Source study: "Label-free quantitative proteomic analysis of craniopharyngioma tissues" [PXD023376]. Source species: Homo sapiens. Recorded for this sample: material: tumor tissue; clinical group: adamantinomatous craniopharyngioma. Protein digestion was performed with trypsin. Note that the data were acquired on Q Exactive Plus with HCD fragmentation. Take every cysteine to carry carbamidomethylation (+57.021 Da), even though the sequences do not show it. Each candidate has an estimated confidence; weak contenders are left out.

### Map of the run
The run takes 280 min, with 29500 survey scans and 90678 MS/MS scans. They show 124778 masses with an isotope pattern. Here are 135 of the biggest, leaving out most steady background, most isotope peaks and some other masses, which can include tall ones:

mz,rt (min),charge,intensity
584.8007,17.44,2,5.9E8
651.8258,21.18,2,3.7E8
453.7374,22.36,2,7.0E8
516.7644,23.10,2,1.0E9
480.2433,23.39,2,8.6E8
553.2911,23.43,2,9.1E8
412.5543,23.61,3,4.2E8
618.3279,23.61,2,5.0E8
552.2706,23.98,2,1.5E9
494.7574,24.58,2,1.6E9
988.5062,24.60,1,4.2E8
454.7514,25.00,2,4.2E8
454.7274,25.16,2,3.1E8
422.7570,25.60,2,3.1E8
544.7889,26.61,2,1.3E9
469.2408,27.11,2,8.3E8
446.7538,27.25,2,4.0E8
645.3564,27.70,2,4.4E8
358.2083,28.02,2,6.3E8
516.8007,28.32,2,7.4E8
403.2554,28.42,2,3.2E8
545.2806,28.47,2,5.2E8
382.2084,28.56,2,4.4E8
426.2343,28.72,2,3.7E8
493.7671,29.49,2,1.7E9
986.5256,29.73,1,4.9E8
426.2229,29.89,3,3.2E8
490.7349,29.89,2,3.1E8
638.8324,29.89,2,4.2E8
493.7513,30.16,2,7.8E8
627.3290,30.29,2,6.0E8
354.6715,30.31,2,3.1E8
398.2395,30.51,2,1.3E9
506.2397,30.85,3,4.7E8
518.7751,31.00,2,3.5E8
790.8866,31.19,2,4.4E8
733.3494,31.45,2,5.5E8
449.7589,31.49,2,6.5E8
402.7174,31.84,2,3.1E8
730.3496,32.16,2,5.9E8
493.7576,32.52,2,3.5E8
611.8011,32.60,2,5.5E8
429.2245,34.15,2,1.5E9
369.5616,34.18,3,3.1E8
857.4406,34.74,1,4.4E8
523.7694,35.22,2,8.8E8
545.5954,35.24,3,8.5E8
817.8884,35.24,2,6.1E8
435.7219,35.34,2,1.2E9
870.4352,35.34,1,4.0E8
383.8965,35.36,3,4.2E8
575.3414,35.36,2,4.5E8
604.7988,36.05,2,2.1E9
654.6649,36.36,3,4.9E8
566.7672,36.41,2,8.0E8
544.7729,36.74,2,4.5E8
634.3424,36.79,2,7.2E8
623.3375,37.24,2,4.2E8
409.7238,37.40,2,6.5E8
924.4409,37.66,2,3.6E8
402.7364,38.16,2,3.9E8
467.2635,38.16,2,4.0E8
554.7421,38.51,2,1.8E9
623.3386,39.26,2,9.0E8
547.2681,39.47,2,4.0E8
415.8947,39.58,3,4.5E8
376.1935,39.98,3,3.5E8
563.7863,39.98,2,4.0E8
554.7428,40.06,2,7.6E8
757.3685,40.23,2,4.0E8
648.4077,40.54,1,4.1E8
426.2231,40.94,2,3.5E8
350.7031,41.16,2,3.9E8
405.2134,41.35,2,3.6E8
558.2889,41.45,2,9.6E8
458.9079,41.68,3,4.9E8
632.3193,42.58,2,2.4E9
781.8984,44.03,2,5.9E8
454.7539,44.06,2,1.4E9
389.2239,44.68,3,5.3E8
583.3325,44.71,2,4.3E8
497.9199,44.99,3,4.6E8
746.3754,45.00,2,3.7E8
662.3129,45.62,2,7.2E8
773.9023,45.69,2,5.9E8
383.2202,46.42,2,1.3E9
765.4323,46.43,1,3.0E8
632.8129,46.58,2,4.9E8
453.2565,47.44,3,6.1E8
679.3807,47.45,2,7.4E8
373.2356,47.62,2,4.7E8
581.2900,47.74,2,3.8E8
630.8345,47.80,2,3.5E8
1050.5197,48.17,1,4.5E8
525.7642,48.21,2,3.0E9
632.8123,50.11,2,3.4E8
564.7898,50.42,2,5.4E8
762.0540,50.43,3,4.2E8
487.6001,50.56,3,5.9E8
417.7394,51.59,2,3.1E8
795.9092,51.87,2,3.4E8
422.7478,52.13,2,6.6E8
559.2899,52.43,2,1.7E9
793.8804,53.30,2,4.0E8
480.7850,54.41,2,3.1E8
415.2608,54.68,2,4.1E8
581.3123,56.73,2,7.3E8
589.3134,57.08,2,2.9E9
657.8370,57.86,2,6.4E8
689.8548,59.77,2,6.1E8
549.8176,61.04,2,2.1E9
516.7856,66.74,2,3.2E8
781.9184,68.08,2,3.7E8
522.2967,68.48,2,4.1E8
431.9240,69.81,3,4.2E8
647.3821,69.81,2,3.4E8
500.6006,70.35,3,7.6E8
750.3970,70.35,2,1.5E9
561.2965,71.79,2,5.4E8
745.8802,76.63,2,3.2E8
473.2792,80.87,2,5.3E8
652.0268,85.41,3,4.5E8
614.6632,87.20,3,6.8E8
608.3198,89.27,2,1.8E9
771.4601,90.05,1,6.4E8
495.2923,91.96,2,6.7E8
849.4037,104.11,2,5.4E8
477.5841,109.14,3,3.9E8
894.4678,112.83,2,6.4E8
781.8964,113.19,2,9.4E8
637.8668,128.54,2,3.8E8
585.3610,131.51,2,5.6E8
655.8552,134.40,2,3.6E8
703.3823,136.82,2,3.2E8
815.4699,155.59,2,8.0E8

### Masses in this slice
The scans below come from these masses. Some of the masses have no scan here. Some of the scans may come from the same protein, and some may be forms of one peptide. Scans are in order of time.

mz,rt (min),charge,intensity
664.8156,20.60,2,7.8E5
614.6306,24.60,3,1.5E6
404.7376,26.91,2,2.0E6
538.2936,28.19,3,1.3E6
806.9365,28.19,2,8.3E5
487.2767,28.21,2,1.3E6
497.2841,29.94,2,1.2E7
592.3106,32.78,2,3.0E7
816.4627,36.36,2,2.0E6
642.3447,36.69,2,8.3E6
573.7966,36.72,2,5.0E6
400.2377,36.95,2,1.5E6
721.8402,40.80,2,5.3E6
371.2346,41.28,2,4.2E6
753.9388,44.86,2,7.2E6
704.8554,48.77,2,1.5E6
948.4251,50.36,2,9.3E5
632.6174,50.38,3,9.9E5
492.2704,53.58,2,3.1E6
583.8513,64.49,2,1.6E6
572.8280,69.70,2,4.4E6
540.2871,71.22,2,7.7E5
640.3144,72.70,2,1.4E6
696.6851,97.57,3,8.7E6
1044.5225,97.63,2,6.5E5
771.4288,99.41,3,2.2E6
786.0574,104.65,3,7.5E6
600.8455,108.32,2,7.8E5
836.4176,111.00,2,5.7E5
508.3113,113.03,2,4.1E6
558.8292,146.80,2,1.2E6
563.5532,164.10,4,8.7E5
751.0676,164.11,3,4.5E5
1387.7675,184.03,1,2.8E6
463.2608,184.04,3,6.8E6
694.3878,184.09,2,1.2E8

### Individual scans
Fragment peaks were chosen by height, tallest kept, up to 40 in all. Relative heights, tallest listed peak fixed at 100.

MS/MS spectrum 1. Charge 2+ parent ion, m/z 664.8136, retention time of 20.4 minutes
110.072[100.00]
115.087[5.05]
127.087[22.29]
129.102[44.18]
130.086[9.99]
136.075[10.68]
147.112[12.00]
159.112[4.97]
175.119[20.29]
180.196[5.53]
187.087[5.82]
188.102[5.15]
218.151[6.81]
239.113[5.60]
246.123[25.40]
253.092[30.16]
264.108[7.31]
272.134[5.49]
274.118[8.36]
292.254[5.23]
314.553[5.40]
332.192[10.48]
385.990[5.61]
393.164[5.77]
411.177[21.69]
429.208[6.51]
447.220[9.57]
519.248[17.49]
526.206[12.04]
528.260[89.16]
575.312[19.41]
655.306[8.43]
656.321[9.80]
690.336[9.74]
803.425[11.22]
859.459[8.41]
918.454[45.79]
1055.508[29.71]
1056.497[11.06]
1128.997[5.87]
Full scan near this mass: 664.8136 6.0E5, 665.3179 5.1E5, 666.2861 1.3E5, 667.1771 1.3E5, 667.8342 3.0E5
Interpretation: SWHDIDKDNAK [99%]
From: Protein transport protein Sec23A (SEC23A, Q15436)
What each peak is: immonium H (110.072) | y_1-H2O (129.102) | y_1-NH3 (130.086) | y_1 (147.112) | y_2 (218.151) | a_2 (246.123) | internal-HD (253.092) | b_2 (274.118) | y_3 (332.192) | b_3-H2O (393.164) | b_3 (411.177) | y_4-H2O (429.208) | y_4 (447.220) | y_9-H2O(2+) (519.248) | b_4 (526.206) | y_9(2+) (528.260) | y_5 (575.312) | y_6 (690.336) | y_7 (803.425) | y_8 (918.454) | y_9 (1055.508)

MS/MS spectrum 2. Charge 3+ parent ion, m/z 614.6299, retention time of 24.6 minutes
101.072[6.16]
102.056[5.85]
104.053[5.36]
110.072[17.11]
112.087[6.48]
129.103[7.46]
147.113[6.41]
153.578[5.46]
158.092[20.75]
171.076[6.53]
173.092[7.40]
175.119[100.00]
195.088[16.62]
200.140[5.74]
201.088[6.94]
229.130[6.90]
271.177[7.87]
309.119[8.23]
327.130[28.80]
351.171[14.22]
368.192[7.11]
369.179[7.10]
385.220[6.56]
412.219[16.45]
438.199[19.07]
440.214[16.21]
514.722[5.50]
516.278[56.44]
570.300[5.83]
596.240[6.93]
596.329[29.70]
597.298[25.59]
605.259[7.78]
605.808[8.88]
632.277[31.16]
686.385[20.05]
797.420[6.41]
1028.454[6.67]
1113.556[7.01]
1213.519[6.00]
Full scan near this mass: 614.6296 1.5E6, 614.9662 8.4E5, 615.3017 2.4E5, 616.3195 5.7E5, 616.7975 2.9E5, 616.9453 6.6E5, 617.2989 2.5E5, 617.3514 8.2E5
Interpretation: GHP[Oxidation]GPP[Oxidation]GPP[Oxidation]GEQGLP[Oxidation]GAAGK [35%]
From: Collagen alpha-1(XI) chain (COL11A1, P12107), if the peptide is right
What each peak is: immonium Q (101.072) | immonium E (102.056) | immonium H (110.072) | y_1-H2O (129.103) | y_1 (147.113) | b_2 (195.088) | internal-QGLP[Oxidation] (412.219) | internal-P[Oxidation]GPP[Oxidation]G (438.199) | b_11(2+) (514.722) | y_6 (516.278) | y_13-NH3(2+) (597.298) | y_13(2+) (605.808) | b_7 (632.277) | y_8 (686.385) | y_9-NH3 (797.420) | b_11 (1028.454) | y_12 (1113.556) | b_13 (1213.519)

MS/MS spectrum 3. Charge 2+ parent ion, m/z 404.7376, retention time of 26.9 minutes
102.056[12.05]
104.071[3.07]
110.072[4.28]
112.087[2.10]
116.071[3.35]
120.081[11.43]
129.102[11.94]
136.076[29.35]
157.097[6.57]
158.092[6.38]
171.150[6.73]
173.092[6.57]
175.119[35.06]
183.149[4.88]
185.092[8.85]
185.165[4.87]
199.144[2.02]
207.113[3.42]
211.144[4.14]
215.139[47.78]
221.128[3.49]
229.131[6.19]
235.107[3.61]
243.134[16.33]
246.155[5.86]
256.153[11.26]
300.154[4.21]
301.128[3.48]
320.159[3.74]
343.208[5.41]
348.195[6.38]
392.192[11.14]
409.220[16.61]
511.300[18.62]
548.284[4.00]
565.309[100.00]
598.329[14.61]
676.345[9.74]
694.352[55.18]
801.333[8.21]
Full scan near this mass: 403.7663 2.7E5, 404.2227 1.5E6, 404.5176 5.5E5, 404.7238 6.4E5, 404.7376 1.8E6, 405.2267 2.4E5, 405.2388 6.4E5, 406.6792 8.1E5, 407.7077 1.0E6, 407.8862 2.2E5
Interpretation: LPSPAPAR [99%]
From: MICAL-like protein 2 (MICALL2, Q8IY33)
What each peak is: immonium R-NH3 (112.087) | y_1-NH3 (158.092) | y_1 (175.119) | a_2 (183.149) | b_2 (211.144) | y_2-NH3 (229.131) | y_2 (246.155) | y_5(2+) (256.153) | y_3 (343.208) | y_7(2+) (348.195) | y_5 (511.300) | y_6 (598.329)
Likely interfering peptide: IEGVYAR [z=2] - b_2 (243.134) | b_3 (300.154) | y_3 (409.220) | y_5 (565.309) | y_6 (694.352)

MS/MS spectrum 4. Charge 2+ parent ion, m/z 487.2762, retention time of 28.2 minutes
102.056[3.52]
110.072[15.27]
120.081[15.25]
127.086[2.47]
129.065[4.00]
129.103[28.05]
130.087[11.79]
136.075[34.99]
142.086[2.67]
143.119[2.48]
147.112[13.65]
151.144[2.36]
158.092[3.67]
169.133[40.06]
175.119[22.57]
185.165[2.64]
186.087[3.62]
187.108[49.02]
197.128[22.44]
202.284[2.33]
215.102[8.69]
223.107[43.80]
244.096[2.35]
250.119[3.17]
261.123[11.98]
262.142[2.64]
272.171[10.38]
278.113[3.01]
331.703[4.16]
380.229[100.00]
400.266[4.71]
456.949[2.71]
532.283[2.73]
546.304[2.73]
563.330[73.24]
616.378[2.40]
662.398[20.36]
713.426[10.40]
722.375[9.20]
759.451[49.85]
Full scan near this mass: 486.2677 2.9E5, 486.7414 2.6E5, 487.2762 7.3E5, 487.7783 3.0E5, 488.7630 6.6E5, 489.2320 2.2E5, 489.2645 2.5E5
Interpretation: DVPVYKPR [99%]
From: Choline dehydrogenase, mitochondrial (CHDH, Q8NE62)
What each peak is: immonium Y (136.075) | y_1-NH3 (158.092) | internal-VP-CO (169.133) | y_1 (175.119) | a_2 (187.108) | internal-VP (197.128) | b_2 (215.102) | y_2 (272.171) | y_5(2+) (331.703) | y_6(2+) (380.229) | y_3 (400.266) | y_4-NH3 (546.304) | y_4 (563.330) | y_5 (662.398) | y_6 (759.451)

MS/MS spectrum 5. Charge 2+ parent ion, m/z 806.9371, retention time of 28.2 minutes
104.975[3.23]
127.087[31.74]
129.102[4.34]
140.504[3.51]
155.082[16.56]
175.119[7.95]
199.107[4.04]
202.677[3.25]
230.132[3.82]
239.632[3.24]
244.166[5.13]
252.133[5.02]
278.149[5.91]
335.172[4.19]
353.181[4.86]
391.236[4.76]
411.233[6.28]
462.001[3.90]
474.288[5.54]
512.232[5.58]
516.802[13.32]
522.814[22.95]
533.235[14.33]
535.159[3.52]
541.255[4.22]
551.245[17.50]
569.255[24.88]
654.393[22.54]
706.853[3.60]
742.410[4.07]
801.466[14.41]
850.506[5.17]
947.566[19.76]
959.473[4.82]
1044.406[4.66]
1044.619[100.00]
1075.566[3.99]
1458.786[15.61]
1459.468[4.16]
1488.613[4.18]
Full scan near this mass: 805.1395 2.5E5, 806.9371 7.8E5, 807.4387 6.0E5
Interpretation: GPPTSEPPPVPANKPK [99%]
From: SH3 domain-binding protein 2 (SH3BP2, P78314)
What each peak is: a_2 (127.087) | y_1-H2O (129.102) | b_2 (155.082) | internal-PT (199.107) | y_2 (244.166) | b_3 (252.133) | b_4-H2O (335.172) | b_4 (353.181) | internal-PPPV (391.236) | internal-PANK (411.233) | y_9(2+) (474.288) | internal-PPTSE (512.232) | y_10(2+) (522.814) | b_6-H2O (551.245) | b_6 (569.255) | y_6 (654.393) | y_8 (850.506) | y_9 (947.566) | b_10 (959.473) | y_10 (1044.619) | y_14 (1458.786)

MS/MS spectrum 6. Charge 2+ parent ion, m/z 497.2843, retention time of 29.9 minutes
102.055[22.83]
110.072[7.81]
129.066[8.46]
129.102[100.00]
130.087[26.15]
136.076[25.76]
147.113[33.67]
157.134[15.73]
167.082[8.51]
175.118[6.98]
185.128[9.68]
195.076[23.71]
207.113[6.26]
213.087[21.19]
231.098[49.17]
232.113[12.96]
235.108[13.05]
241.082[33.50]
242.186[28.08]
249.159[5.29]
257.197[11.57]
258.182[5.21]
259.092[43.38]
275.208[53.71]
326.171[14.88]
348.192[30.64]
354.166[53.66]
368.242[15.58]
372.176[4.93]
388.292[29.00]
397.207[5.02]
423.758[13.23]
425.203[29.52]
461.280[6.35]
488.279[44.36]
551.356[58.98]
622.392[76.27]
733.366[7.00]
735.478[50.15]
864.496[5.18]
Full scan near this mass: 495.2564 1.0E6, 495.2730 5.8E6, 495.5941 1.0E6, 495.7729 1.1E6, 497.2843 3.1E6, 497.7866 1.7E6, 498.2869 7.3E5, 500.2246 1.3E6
Interpretation: EELAYLKK [99%]
From: Keratin, type I cytoskeletal 14 (KRT14, P02533) (or a close relative)
What each peak is: a_1 (102.055) | y_1-H2O (129.102) | y_1-NH3 (130.087) | immonium Y (136.076) | y_1 (147.113) | internal-LA-CO (157.134) | internal-LA (185.128) | internal-AY-CO (207.113) | a_2 (231.098) | internal-AY (235.108) | b_2-H2O (241.082) | internal-LK (242.186) | y_2-H2O (257.197) | y_2-NH3 (258.182) | b_2 (259.092) | y_2 (275.208) | internal-LAY (348.192) | b_3-H2O (354.166) | y_6(2+) (368.242) | b_3 (372.176) | y_3 (388.292) | y_7-H2O(2+) (423.758) | b_4-H2O (425.203) | precursor-H2O(2+) (488.279) | y_4 (551.356) | y_5 (622.392) | y_6 (735.478)

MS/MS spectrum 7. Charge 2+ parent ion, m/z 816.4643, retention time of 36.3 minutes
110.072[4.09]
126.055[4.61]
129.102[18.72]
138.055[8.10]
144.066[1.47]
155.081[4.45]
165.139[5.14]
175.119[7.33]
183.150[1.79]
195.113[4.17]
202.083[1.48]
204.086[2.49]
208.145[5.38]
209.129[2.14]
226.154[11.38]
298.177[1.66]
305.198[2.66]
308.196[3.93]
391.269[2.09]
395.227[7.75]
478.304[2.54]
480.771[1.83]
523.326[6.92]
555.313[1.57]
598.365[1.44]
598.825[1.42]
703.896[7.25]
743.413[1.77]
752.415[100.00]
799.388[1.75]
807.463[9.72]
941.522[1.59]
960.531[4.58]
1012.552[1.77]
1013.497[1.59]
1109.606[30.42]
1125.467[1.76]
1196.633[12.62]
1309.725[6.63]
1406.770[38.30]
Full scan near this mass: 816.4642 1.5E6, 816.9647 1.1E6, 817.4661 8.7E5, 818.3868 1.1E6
Interpretation: KPPLSPAQTNPVVQR [99%]
From: MICAL-like protein 2 (MICALL2, Q8IY33)
What each peak is: y_1 (175.119) | internal-PP (195.113) | b_2-H2O (208.145) | b_2-NH3 (209.129) | b_2 (226.154) | internal-PLS (298.177) | b_3-H2O (305.198) | internal-PPL (308.196) | internal-PPLS (395.227) | b_5 (523.326) | y_10(2+) (555.313) | y_5 (598.365) | y_11(2+) (598.825) | y_13(2+) (703.896) | y_14-H2O(2+) (743.413) | y_14(2+) (752.415) | precursor-H2O(2+) (807.463) | y_8 (941.522) | y_9 (1012.552) | y_10 (1109.606) | y_11 (1196.633) | y_12 (1309.725) | y_13 (1406.770)

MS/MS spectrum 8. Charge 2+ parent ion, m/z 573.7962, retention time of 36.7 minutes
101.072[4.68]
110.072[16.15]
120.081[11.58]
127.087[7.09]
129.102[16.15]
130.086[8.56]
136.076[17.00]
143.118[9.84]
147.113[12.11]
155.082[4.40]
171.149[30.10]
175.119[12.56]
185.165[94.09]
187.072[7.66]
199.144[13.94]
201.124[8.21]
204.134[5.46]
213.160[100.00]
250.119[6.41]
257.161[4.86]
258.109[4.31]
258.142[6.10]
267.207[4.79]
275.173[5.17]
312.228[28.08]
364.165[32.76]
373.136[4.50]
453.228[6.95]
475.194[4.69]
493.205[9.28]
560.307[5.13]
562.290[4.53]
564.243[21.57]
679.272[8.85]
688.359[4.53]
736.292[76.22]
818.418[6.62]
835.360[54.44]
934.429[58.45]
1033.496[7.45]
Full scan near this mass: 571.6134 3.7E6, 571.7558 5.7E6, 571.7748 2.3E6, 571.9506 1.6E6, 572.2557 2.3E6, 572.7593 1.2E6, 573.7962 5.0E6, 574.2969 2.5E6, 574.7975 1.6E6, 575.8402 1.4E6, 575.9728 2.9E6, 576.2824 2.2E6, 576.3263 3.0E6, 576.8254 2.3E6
Interpretation: IVVVGDAECGK [99%]
From: Rho-related GTP-binding protein RhoN (RND2, P52198)
What each peak is: y_1-H2O (129.102) | y_1-NH3 (130.086) | y_1 (147.113) | internal-VV-CO (171.149) | a_2 (185.165) | internal-DA (187.072) | internal-VV (199.144) | y_2 (204.134) | b_2 (213.160) | b_3 (312.228) | y_3 (364.165) | internal-GDAE (373.136) | y_4-H2O (475.194) | y_4 (493.205) | y_5 (564.243) | y_6 (679.272) | y_7 (736.292) | y_8 (835.360) | y_9 (934.429) | y_10 (1033.496)

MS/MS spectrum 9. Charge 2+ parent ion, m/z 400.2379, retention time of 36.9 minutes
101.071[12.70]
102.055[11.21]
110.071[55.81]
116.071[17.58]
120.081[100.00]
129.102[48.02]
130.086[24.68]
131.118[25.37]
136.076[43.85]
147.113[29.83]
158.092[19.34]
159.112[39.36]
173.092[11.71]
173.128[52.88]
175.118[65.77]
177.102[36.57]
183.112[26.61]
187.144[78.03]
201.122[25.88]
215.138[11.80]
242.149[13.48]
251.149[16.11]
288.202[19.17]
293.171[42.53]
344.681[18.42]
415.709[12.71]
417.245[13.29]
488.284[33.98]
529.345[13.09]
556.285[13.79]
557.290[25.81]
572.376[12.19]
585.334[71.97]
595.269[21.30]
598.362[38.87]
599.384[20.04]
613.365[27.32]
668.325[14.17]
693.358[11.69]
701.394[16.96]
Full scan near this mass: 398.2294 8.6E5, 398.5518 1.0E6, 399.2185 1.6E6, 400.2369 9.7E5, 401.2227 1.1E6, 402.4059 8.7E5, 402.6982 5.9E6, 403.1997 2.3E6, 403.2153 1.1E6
Interpretation: TLPAELR [99%]
From: Protein mono-ADP-ribosyltransferase PARP10 (PARP10, Q53GL7)
What each peak is: immonium E (102.055) | y_1-NH3 (158.092) | y_1 (175.118) | a_2 (187.144) | b_2 (215.138) | y_2 (288.202) | y_5(2+) (293.171) | y_3 (417.245) | y_4 (488.284) | y_5 (585.334)

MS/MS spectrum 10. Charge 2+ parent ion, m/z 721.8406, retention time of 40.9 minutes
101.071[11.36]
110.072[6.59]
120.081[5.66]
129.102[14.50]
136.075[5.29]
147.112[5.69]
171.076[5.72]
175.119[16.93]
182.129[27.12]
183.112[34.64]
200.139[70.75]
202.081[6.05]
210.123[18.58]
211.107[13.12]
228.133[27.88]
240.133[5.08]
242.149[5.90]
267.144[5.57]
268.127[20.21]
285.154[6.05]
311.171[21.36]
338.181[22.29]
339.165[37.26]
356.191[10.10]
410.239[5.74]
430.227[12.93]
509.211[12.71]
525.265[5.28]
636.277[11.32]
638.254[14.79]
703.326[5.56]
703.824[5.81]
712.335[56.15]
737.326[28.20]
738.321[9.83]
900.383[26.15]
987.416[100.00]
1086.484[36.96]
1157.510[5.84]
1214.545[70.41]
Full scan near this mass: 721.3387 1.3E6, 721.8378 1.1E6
Interpretation: QVGAVSYVECSSR via the M+1 peak [99%]
From: Rho-related GTP-binding protein RhoN (RND2, P52198)
What each peak is: a_1 (101.071) | immonium Y (136.075) | y_1 (175.119) | a_2 (200.139) | b_2-H2O (210.123) | b_2-NH3 (211.107) | b_2 (228.133) | b_3-H2O (267.144) | b_3-NH3 (268.127) | b_3 (285.154) | b_4-H2O (338.181) | b_4-NH3 (339.165) | b_4 (356.191) | y_4 (509.211) | b_6-NH3 (525.265) | y_5 (638.254) | precursor-H2O(2+) (712.335) | y_6 (737.326) | y_7 (900.383) | y_8 (987.416) | y_9 (1086.484) | y_11 (1214.545)

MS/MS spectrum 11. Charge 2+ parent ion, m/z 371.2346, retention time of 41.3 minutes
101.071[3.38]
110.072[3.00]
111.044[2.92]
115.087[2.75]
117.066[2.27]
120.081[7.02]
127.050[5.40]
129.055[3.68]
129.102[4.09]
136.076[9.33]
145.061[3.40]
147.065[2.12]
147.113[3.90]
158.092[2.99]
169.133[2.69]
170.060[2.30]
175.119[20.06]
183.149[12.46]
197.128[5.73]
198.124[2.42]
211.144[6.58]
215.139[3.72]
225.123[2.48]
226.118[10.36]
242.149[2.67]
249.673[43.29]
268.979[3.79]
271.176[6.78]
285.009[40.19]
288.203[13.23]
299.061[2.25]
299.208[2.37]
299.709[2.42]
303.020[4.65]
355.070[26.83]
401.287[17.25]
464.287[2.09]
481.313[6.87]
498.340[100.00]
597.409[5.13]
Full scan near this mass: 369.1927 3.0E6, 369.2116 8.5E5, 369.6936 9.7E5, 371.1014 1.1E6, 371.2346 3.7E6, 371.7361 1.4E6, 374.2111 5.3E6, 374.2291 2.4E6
Interpretation: GSVPILR [98%]
From: Protein 4.2 (EPB42, P16452)
What each peak is: a_2 (117.066) | b_2-H2O (127.050) | b_2 (145.061) | y_1-NH3 (158.092) | internal-VP-CO (169.133) | y_1 (175.119) | internal-PI-CO (183.149) | internal-VP (197.128) | internal-PI (211.144) | b_3-H2O (226.118) | y_4(2+) (249.673) | y_2-NH3 (271.176) | y_2 (288.203) | y_5(2+) (299.208) | y_3 (401.287) | y_4-NH3 (481.313) | y_4 (498.340) | y_5 (597.409)

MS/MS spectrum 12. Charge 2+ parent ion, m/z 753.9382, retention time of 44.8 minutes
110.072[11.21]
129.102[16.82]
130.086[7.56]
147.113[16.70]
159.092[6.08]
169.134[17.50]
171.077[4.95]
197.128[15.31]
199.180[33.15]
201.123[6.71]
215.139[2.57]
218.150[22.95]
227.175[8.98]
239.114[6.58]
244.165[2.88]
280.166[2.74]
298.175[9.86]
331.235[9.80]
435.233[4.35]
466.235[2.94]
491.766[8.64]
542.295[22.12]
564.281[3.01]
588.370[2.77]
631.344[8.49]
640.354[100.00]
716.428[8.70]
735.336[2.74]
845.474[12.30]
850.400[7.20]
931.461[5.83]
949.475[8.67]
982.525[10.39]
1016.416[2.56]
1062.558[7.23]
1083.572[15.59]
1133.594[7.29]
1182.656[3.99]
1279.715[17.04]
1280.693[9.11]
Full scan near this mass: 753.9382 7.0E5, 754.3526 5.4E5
Interpretation: LIPVTHEQGTVLAK via the M+1 peak [99%]
From: Rho-related GTP-binding protein RhoN (RND2, P52198)
What each peak is: immonium H (110.072) | y_1-H2O (129.102) | y_1-NH3 (130.086) | y_1 (147.113) | internal-PV-CO (169.134) | internal-PV (197.128) | a_2 (199.180) | y_2-NH3 (201.123) | y_2 (218.150) | b_2 (227.175) | internal-TH (239.114) | internal-PVT-H2O (280.166) | internal-PVT (298.175) | y_3 (331.235) | internal-PVTH (435.233) | y_9(2+) (491.766) | y_10(2+) (542.295) | internal-PVTHE (564.281) | y_6 (588.370) | y_12-H2O(2+) (631.344) | y_12(2+) (640.354) | y_7 (716.428) | y_8 (845.474) | y_9 (982.525) | y_10 (1083.572) | y_11 (1182.656) | y_12 (1279.715)

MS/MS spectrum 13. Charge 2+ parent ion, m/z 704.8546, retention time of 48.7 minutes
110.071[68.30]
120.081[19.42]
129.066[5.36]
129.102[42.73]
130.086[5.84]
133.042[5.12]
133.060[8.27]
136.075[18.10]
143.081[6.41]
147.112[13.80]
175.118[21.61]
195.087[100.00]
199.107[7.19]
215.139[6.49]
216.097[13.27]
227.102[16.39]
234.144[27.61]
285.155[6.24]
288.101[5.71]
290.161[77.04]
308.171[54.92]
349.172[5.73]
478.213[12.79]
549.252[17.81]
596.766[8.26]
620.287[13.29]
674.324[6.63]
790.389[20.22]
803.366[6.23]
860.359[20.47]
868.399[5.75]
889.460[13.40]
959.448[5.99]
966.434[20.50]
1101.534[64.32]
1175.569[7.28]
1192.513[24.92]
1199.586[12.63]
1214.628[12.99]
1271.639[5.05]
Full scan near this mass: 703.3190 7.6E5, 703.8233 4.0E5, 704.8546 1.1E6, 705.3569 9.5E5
Interpretation: HGLPDVGLAAEDSK [99%]
From: SH3 domain-binding protein 2 (SH3BP2, P78314)
What each peak is: immonium H (110.071) | y_1-H2O (129.102) | y_1-NH3 (130.086) | internal-AA (143.081) | y_1 (147.112) | b_2 (195.087) | y_2 (234.144) | b_3-H2O (290.161) | b_3 (308.171) | y_3 (349.172) | y_4 (478.213) | y_5 (549.252) | y_6 (620.287) | y_8 (790.389) | y_9 (889.460) | y_11 (1101.534) | b_12 (1175.569) | y_12 (1214.628) | y_13 (1271.639)

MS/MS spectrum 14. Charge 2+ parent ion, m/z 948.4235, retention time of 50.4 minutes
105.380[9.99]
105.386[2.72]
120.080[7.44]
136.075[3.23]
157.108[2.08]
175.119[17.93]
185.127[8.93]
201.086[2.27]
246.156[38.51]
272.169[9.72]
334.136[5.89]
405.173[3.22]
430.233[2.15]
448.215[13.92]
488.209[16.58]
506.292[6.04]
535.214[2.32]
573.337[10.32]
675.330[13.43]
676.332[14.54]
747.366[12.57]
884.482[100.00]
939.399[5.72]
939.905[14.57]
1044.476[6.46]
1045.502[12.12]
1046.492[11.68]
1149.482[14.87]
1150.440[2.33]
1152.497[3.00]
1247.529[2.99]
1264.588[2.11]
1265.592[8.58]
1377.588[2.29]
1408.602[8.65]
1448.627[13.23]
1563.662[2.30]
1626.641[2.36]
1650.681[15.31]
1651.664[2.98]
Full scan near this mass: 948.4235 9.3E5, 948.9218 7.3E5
Interpretation: RSEDFGVNEDLADSDAR [90%]
From: Annexin A1 (ANXA1, P04083)
What each peak is: immonium F (120.080) | y_1-H2O (157.108) | y_1 (175.119) | y_2 (246.156) | y_4 (448.215) | b_4 (488.209) | y_7 (747.366) | precursor-NH3(2+) (939.905) | b_10 (1149.482) | b_13 (1448.627) | b_15 (1650.681)

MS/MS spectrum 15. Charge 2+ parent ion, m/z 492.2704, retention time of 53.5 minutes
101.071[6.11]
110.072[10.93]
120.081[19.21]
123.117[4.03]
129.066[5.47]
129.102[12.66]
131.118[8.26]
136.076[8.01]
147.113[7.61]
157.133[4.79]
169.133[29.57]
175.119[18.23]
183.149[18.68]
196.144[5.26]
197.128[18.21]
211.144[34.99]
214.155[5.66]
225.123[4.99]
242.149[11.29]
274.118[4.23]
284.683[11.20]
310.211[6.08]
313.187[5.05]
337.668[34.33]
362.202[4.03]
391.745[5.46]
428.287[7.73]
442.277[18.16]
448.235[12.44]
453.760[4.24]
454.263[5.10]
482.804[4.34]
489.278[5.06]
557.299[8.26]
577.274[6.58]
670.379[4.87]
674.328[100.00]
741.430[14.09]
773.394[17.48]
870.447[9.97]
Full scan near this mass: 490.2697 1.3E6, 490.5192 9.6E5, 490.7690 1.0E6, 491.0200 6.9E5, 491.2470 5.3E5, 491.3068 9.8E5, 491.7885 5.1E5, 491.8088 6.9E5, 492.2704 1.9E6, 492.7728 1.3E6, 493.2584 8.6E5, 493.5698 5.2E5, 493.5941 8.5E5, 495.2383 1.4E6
Interpretation: LPVPEAMAR [99%]
From: SH3 domain-binding protein 2 (SH3BP2, P78314)
What each peak is: internal-PV-CO (169.133) | y_1 (175.119) | a_2 (183.149) | internal-PV (197.128) | b_2 (211.144) | b_3 (310.211) | y_6(2+) (337.668) | y_4 (448.235) | y_5 (577.274) | y_6 (674.328) | y_7 (773.394) | y_8 (870.447)

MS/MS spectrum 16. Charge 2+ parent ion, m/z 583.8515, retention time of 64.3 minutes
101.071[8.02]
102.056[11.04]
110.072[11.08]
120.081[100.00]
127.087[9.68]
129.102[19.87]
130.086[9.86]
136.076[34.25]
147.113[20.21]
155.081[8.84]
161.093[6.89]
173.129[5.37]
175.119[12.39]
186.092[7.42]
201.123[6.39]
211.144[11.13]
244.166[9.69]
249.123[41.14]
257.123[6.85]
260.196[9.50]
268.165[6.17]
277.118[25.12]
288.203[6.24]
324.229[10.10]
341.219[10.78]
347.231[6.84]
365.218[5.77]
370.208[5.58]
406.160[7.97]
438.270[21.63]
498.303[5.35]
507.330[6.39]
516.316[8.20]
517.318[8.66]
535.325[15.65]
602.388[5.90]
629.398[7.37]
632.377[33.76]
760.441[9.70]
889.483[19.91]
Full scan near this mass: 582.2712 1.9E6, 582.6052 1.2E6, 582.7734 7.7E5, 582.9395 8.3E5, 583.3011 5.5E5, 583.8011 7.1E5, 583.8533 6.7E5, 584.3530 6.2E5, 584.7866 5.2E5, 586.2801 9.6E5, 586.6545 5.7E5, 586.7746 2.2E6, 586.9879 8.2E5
Interpretation: GPGPLLPPPPPK [99%]
From: SH3 domain-binding protein 2 (SH3BP2, P78314)
What each peak is: a_2 (127.087) | y_1-H2O (129.102) | y_1-NH3 (130.086) | y_1 (147.113) | b_2 (155.081) | y_2 (244.166) | internal-GPL (268.165) | internal-PLL (324.229) | y_3 (341.219) | internal-PGPL (365.218) | y_4 (438.270) | y_10-NH3(2+) (498.303) | a_6 (507.330) | b_6-H2O (517.318) | b_6 (535.325) | b_7 (632.377)
Likely interfering peptide: FEEMIQQIK [z=2] - y_2 (260.196) | b_2 (277.118) | b_3 (406.160) | y_4 (516.316) | y_5 (629.398) | y_6 (760.441) | y_7 (889.483)

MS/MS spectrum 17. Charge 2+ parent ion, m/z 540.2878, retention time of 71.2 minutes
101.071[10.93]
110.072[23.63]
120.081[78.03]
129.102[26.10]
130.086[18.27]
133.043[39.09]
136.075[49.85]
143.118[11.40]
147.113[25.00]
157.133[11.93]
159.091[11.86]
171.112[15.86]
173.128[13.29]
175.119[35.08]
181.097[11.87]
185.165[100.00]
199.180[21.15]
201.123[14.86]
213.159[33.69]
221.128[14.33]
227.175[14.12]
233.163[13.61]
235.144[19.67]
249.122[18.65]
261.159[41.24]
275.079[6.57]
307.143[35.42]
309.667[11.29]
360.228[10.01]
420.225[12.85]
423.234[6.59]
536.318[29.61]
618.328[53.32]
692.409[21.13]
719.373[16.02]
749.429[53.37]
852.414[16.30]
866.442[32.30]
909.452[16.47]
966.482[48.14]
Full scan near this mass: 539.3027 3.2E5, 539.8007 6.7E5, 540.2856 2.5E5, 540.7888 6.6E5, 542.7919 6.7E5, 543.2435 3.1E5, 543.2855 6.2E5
Interpretation: LGCGGVLTFR [99%]
From: Protein mono-ADP-ribosyltransferase PARP10 (PARP10, Q53GL7)
What each peak is: immonium F (120.081) | immonium C(cam) (133.043) | a_2 (143.118) | b_2 (171.112) | y_1 (175.119) | internal-GCG (275.079) | y_3 (423.234) | y_4 (536.318) | y_6 (692.409) | y_7 (749.429) | y_8 (909.452) | y_9 (966.482)

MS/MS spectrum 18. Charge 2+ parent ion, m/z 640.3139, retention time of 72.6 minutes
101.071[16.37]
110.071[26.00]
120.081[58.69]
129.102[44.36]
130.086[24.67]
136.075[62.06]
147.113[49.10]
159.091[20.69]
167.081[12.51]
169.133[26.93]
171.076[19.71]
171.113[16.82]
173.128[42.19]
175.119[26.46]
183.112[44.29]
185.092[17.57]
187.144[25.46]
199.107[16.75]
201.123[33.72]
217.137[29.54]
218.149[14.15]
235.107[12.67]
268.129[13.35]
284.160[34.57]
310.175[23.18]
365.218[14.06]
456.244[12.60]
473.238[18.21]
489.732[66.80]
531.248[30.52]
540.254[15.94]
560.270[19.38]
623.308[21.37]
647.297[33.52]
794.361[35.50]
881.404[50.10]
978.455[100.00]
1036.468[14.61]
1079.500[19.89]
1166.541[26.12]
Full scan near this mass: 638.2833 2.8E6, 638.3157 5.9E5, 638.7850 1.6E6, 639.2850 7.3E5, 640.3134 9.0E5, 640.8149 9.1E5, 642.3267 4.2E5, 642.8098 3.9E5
Interpretation: ISTPSFSSYYK [99%]
From: DnaJ homolog subfamily C member 15 (DNAJC15, Q9Y5T4)
What each peak is: immonium F (120.081) | y_1-H2O (129.102) | y_1-NH3 (130.086) | immonium Y (136.075) | y_1 (147.113) | internal-PS-H2O (167.081) | internal-TP-CO (171.113) | a_2 (173.128) | b_2-H2O (183.112) | internal-PS (185.092) | internal-TP (199.107) | b_2 (201.123) | internal-SF (235.107) | b_3-H2O (284.160) | y_2 (310.175) | y_3 (473.238) | y_8(2+) (489.732) | y_9-H2O(2+) (531.248) | y_9(2+) (540.254) | y_4 (560.270) | y_5 (647.297) | y_6 (794.361) | y_7 (881.404) | y_8 (978.455) | y_9 (1079.500) | y_10 (1166.541)

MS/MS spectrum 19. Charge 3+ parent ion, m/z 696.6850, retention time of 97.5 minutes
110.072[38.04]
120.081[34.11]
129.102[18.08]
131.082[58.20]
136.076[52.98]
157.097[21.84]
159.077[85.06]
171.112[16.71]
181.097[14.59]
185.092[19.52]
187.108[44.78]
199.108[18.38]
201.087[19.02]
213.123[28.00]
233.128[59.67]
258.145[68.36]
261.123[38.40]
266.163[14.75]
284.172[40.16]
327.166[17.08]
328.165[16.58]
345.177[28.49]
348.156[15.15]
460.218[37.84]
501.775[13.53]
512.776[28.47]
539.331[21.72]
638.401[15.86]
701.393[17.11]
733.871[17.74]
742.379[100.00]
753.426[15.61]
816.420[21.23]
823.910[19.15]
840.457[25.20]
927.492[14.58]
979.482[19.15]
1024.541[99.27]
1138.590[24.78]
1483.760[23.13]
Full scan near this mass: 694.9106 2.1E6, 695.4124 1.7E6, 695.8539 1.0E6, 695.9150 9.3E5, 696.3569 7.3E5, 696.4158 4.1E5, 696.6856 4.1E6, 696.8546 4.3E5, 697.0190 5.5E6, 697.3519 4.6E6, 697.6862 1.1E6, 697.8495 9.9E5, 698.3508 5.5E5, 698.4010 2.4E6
Interpretation: SAVSPYPTFNPSSDVAALHK [99%]
From: Annexin A1 (ANXA1, P04083)
What each peak is: immonium H (110.072) | immonium F (120.081) | y_1-H2O (129.102) | a_2 (131.082) | immonium Y (136.076) | internal-SP-CO (157.097) | b_2 (159.077) | internal-AV (171.112) | internal-PT-H2O (181.097) | internal-SP (185.092) | internal-VS (187.108) | internal-PT (199.108) | internal-PY-CO (233.128) | b_3 (258.145) | internal-PY (261.123) | y_2-H2O (266.163) | y_2 (284.172) | b_4-H2O (327.166) | b_4 (345.177) | internal-SPY (348.156) | internal-PTFN (460.218) | y_10(2+) (512.776) | y_5 (539.331) | y_6 (638.401) | y_14-NH3(2+) (733.871) | y_14(2+) (742.379) | y_7 (753.426) | y_15(2+) (823.910) | y_8 (840.457) | y_9 (927.492) | y_10 (1024.541) | y_11 (1138.590) | y_14 (1483.760)

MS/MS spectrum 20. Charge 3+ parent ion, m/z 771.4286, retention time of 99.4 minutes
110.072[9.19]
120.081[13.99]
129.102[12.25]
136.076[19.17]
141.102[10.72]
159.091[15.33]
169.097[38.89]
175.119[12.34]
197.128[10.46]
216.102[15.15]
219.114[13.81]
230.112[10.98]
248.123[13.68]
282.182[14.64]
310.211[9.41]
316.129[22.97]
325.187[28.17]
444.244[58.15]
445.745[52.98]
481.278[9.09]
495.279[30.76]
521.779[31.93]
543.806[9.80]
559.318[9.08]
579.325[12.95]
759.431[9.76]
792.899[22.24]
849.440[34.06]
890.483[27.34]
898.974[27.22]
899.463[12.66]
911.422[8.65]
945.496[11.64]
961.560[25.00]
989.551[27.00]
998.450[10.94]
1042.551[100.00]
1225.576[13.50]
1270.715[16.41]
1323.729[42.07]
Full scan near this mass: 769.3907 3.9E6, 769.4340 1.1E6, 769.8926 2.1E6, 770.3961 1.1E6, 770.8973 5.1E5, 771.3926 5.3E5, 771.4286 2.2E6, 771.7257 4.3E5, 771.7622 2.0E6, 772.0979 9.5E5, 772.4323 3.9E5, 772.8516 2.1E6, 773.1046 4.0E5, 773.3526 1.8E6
Interpretation: PGRPLSPANVPALPGETVTSPVR [90%]
From: MICAL-like protein 2 (MICALL2, Q8IY33)
What each peak is: internal-PA-CO (141.102) | internal-PA (169.097) | y_1 (175.119) | internal-VP (197.128) | internal-PAL (282.182) | b_9(2+) (445.745) | b_10(2+) (495.279) | y_10(2+) (521.779) | b_11(2+) (543.806) | y_5 (559.318) | b_12(2+) (579.325) | y_7 (759.431) | b_9 (890.483) | y_9 (945.496) | a_10 (961.560) | b_10 (989.551) | y_10 (1042.551) | b_13 (1270.715) | y_13 (1323.729)

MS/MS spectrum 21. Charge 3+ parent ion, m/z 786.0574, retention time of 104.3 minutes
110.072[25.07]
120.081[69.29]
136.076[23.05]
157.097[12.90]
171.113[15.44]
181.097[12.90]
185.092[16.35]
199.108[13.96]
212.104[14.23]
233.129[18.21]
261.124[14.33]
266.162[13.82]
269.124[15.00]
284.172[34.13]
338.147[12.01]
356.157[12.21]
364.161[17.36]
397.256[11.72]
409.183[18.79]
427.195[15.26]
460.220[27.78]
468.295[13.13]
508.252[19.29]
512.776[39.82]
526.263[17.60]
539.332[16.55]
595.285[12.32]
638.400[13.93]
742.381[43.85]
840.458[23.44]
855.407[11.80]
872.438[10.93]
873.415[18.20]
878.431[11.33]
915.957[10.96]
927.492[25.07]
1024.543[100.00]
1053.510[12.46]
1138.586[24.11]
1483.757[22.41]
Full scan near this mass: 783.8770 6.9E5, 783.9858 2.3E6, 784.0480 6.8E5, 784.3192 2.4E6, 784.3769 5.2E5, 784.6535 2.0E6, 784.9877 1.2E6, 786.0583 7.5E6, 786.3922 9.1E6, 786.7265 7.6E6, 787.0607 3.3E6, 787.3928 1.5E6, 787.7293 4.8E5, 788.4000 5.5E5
Relative to scan 19, the neutral mass is about 268.12 Da heavier. The peaks in common include scan 19's y_6, y_8, y_9, y_10, y_10(2+), y_11, y_14 and y_14(2+). Shifted by that mass: scan 19's b_2 to 427.195 (b_6 here), b_3 to 526.263 (b_7 here).
Interpretation: GGPGSAVSPYPTFNPSSDVAALHK [99%]
From: Annexin A1 (ANXA1, P04083)
What each peak is: immonium H (110.072) | immonium F (120.081) | immonium Y (136.076) | internal-SP-CO (157.097) | internal-AV (171.113) | internal-PT-H2O (181.097) | internal-SP (185.092) | internal-PT (199.108) | b_3 (212.104) | internal-PY-CO (233.129) | internal-PY (261.124) | y_2-H2O (266.162) | b_4 (269.124) | y_2 (284.172) | b_5-H2O (338.147) | b_5 (356.157) | y_3 (397.256) | b_6-H2O (409.183) | b_6 (427.195) | internal-PTFN (460.220) | y_4 (468.295) | b_7-H2O (508.252) | y_10(2+) (512.776) | b_7 (526.263) | y_5 (539.332) | b_8-H2O (595.285) | y_6 (638.400) | y_14(2+) (742.381) | y_8 (840.458) | b_10-H2O (855.407) | y_16(2+) (872.438) | b_10 (873.415) | y_17(2+) (915.957) | y_9 (927.492) | y_10 (1024.543) | b_12-H2O (1053.510) | y_11 (1138.586) | y_14 (1483.757)

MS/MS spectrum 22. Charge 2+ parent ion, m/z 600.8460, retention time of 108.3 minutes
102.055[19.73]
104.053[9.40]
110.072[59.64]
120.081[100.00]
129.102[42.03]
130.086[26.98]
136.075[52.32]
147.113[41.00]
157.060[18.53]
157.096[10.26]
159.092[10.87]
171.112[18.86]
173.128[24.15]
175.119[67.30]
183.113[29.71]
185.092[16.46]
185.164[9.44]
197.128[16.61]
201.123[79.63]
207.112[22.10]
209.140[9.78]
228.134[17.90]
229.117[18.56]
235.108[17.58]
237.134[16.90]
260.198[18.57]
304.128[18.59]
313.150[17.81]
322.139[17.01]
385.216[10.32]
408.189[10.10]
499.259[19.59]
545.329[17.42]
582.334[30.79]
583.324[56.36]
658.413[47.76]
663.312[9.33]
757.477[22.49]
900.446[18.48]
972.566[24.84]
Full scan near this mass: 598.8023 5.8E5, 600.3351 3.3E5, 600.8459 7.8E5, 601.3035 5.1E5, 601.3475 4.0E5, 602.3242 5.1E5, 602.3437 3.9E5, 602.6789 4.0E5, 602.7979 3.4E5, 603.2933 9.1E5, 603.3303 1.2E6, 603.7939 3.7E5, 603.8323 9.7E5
Interpretation: EVNTVLADVIK [99%]
From: VPS35 endosomal protein-sorting factor-like (VPS35L, Q7Z3J2)
What each peak is: a_1 (102.055) | y_1-H2O (129.102) | y_1-NH3 (130.086) | y_1 (147.113) | a_2 (201.123) | b_2 (229.117) | y_2 (260.198) | y_5 (545.329) | y_6 (658.413) | y_7 (757.477) | y_9 (972.566)

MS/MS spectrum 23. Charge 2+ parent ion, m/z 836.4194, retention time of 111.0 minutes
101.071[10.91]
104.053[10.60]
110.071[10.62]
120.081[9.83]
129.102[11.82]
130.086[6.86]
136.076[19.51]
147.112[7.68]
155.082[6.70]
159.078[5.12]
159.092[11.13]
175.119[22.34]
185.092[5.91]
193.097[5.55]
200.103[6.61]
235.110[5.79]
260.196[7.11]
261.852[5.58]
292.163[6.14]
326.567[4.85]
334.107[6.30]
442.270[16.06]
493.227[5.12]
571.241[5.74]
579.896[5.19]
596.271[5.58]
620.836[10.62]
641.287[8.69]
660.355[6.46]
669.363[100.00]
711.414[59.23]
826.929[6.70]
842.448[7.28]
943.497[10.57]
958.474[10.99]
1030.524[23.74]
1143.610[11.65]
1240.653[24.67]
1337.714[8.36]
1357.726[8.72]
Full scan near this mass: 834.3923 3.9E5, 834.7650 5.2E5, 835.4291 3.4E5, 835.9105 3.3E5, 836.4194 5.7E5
Interpretation: MSDPPLSTMPTAPGLR via the M+1 peak [99%]
From: SH3 domain-binding protein 2 (SH3BP2, P78314)
What each peak is: immonium M (104.053) | internal-PG (155.082) | y_1 (175.119) | b_3 (334.107) | y_4 (442.270) | y_12(2+) (620.836) | b_6 (641.287) | y_13-H2O(2+) (660.355) | y_13(2+) (669.363) | y_7 (711.414) | y_8 (842.448) | y_9 (943.497) | y_10 (1030.524) | y_11 (1143.610) | y_12 (1240.653) | y_13 (1337.714)

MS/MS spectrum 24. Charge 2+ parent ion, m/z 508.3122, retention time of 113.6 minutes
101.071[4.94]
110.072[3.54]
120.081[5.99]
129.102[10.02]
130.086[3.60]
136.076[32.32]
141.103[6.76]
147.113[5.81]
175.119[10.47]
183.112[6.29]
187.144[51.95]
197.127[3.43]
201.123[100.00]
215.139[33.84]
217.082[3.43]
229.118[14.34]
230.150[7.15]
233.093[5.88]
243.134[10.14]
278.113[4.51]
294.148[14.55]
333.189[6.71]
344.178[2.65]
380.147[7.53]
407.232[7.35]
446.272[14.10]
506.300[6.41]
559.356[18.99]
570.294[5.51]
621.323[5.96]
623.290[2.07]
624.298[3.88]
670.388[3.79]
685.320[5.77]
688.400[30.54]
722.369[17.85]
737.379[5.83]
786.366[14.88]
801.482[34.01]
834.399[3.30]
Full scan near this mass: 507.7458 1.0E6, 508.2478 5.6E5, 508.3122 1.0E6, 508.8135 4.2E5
Interpretation: TLIEILASR [99%]
From: Annexin A1 (ANXA1, P04083)
What each peak is: y_1 (175.119) | a_2 (187.144) | b_2-H2O (197.127) | b_2 (215.139) | y_3 (333.189) | y_4 (446.272) | y_5 (559.356) | y_6-H2O (670.388) | y_6 (688.400) | y_7 (801.482)

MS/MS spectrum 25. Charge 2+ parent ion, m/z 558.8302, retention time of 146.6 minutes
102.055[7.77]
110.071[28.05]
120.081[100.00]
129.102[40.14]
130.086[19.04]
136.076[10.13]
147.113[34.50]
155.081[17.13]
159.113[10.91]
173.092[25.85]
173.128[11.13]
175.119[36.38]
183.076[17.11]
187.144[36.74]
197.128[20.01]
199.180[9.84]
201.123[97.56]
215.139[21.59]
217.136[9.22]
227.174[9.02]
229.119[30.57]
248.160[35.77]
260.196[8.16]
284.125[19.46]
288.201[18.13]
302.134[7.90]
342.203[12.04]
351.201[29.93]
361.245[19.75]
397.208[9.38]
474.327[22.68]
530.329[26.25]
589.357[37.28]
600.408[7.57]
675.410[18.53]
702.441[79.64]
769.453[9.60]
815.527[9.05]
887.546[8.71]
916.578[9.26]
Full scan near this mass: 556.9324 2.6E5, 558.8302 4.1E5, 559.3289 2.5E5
Interpretation: EATIIDILTK [99%]
From: Annexin A1 (ANXA1, P04083)
What each peak is: a_1 (102.055) | y_1-H2O (129.102) | y_1-NH3 (130.086) | y_1 (147.113) | a_2 (173.092) | b_2-H2O (183.076) | y_2 (248.160) | b_3-H2O (284.125) | b_3 (302.134) | internal-IID (342.203) | y_3 (361.245) | b_4-H2O (397.208) | y_4 (474.327) | y_5 (589.357) | y_6 (702.441) | y_7 (815.527) | y_8 (916.578)

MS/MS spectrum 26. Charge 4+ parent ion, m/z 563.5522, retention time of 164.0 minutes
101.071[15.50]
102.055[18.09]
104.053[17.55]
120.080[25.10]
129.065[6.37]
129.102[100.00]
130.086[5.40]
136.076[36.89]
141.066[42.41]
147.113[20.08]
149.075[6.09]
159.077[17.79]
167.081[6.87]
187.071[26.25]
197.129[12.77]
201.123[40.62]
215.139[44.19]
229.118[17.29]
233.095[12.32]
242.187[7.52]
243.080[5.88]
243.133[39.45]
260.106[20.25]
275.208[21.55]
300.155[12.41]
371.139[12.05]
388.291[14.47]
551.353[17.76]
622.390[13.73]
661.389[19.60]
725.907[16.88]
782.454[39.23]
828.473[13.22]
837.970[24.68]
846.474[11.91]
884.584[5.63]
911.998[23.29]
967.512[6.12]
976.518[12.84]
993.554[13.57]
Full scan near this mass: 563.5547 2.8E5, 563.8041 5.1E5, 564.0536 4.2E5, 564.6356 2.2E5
Compared with scan 6, this peptide measures about 1257.63 Da heavier. The peaks in common include scan 6's y_1, y_2, y_3, y_4 and y_5.
Interpretation: ADLEMQIESLKEELAYLKK [99%]
From: Keratin, type I cytoskeletal 14 (KRT14, P02533) (or a close relative)
What each peak is: immonium Q (101.071) | immonium E (102.055) | immonium M (104.053) | y_1-H2O (129.102) | y_1-NH3 (130.086) | immonium Y (136.076) | y_1 (147.113) | a_2 (159.077) | b_2 (187.071) | internal-SL (201.123) | internal-LE-CO (215.139) | internal-DL (229.118) | internal-LK (242.187) | internal-LE (243.133) | internal-MQ (260.106) | y_2 (275.208) | b_3 (300.155) | y_3 (388.291) | y_4 (551.353) | y_5 (622.390) | y_11(2+) (661.389) | y_12(2+) (725.907) | y_13(2+) (782.454) | y_14-NH3(2+) (837.970) | y_14(2+) (846.474) | y_15(2+) (911.998) | y_16-H2O(2+) (967.512) | y_16(2+) (976.518) | y_8 (993.554)

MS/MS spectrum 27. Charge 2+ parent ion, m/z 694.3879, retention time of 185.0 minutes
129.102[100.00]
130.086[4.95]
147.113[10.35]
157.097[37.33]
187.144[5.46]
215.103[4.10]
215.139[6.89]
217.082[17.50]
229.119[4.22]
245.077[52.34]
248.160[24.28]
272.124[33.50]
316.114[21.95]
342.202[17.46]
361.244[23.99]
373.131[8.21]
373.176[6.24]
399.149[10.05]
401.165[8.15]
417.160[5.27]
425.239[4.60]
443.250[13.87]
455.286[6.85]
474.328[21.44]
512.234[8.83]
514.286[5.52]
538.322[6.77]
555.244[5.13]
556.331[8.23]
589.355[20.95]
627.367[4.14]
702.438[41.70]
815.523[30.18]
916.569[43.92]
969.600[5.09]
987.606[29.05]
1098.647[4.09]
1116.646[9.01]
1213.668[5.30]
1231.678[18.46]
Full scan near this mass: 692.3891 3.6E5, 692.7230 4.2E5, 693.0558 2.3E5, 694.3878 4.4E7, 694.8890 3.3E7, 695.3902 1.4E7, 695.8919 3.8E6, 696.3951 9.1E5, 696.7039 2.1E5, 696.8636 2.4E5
Relative to scan 25, this peptide measures about 271.12 Da heavier. Shared peaks include that scan's y_1, y_2, y_3, y_4, y_5, y_6, y_7 and y_8.
Interpretation: GVDEATIIDILTK [99%]
From: Annexin A1 (ANXA1, P04083)
What each peak is: a_2 (129.102) | y_1-NH3 (130.086) | y_1 (147.113) | b_2 (157.097) | internal-TI-CO (187.144) | internal-VD (215.103) | internal-TI (215.139) | internal-DE-CO (217.082) | internal-ID (229.119) | internal-DE (245.077) | y_2 (248.160) | b_3 (272.124) | internal-DEA (316.114) | internal-IID (342.202) | y_3 (361.244) | b_4 (401.165) | internal-DEAT (417.160) | internal-TIID (443.250) | internal-IIDI (455.286) | y_4 (474.328) | b_6-H2O (555.244) | y_5 (589.355) | y_6 (702.438) | y_7 (815.523) | y_8 (916.569) | y_9-H2O (969.600) | y_9 (987.606) | y_10-H2O (1098.647) | y_10 (1116.646) | y_11-H2O (1213.668) | y_11 (1231.678)

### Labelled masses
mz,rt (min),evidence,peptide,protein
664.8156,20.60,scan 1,SWHDIDKDNAK,SEC23A
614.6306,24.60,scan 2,GHP[Oxidation]GPP[Oxidation]GPP[Oxidation]GEQGLP[Oxidation]GAAGK (only a guess),"COL11A1, if the peptide is right"
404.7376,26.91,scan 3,LPSPAPAR,MICALL2
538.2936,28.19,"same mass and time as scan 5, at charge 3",GPPTSEPPPVPANKPK,SH3BP2
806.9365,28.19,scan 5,GPPTSEPPPVPANKPK,SH3BP2
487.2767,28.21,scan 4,DVPVYKPR,CHDH
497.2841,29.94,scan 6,EELAYLKK,KRT14 (or a close relative)
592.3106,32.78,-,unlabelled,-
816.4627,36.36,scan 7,KPPLSPAQTNPVVQR,MICALL2
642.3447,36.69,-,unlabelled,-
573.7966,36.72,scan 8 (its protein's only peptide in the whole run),IVVVGDAECGK,RND2 (rests on one peptide)
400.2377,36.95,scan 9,TLPAELR,PARP10
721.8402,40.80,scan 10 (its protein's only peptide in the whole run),QVGAVSYVECSSR via the M+1 peak,RND2 (rests on one peptide)
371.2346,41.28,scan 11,GSVPILR,EPB42
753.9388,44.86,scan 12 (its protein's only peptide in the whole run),LIPVTHEQGTVLAK via the M+1 peak,RND2 (rests on one peptide)
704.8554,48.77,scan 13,HGLPDVGLAAEDSK,SH3BP2
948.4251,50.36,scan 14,RSEDFGVNEDLADSDAR,ANXA1
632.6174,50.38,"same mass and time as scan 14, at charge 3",RSEDFGVNEDLADSDAR,ANXA1
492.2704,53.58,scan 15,LPVPEAMAR,SH3BP2
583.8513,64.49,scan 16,GPGPLLPPPPPK,SH3BP2
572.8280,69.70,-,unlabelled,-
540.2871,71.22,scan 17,LGCGGVLTFR,PARP10
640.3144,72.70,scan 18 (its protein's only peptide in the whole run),ISTPSFSSYYK,DNAJC15 (rests on one peptide)
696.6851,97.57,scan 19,SAVSPYPTFNPSSDVAALHK,ANXA1
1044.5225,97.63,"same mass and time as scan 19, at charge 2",SAVSPYPTFNPSSDVAALHK,ANXA1
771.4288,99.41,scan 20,PGRPLSPANVPALPGETVTSPVR,MICALL2
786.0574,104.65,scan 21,GGPGSAVSPYPTFNPSSDVAALHK,ANXA1
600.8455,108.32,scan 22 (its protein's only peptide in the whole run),EVNTVLADVIK,VPS35L (rests on one peptide)
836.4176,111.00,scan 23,MSDPPLSTMPTAPGLR via the M+1 peak,SH3BP2
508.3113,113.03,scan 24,TLIEILASR,ANXA1
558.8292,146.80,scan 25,EATIIDILTK,ANXA1
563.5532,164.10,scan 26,ADLEMQIESLKEELAYLKK,KRT14 (or a close relative)
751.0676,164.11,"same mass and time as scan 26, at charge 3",ADLEMQIESLKEELAYLKK,KRT14 (or a close relative)
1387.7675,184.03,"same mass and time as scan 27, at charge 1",GVDEATIIDILTK,ANXA1
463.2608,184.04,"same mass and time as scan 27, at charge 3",GVDEATIIDILTK,ANXA1
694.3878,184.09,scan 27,GVDEATIIDILTK,ANXA1

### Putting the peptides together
- Scans 3, 7 and 20: 3 peptides of MICAL-like protein 2 (MICALL2, Q8IY33). These scans cover residues 141-163 and 707-729 of its 904 residues.
- Scans 5, 13, 15, 16 and 23: 5 peptides of SH3 domain-binding protein 2 (SH3BP2, P78314). These scans cover residues 230-255, 277-292, 343-358 and 390-398 of its 561 residues.
- Scans 6 and 26: 2 peptides of Keratin, type I cytoskeletal 14 (KRT14, P02533). These scans cover residues 233-251 of its 472 residues. 1 of the peptides could also come from a close relative.
- Scans 8, 10 and 12: 3 peptides of Rho-related GTP-binding protein RhoN (RND2, P52198). These scans cover residues 10-20 and 138-164 of its 227 residues.
- Scans 9 and 17: 2 peptides of Protein mono-ADP-ribosyltransferase PARP10 (PARP10, Q53GL7). These scans cover residues 48-57 and 745-751 of its 1025 residues.
- Scans 14, 19, 21, 24, 25 and 27: 6 peptides of Annexin A1 (ANXA1, P04083). These scans cover residues 30-53, 59-71, 136-144 and 188-204 of its 346 residues.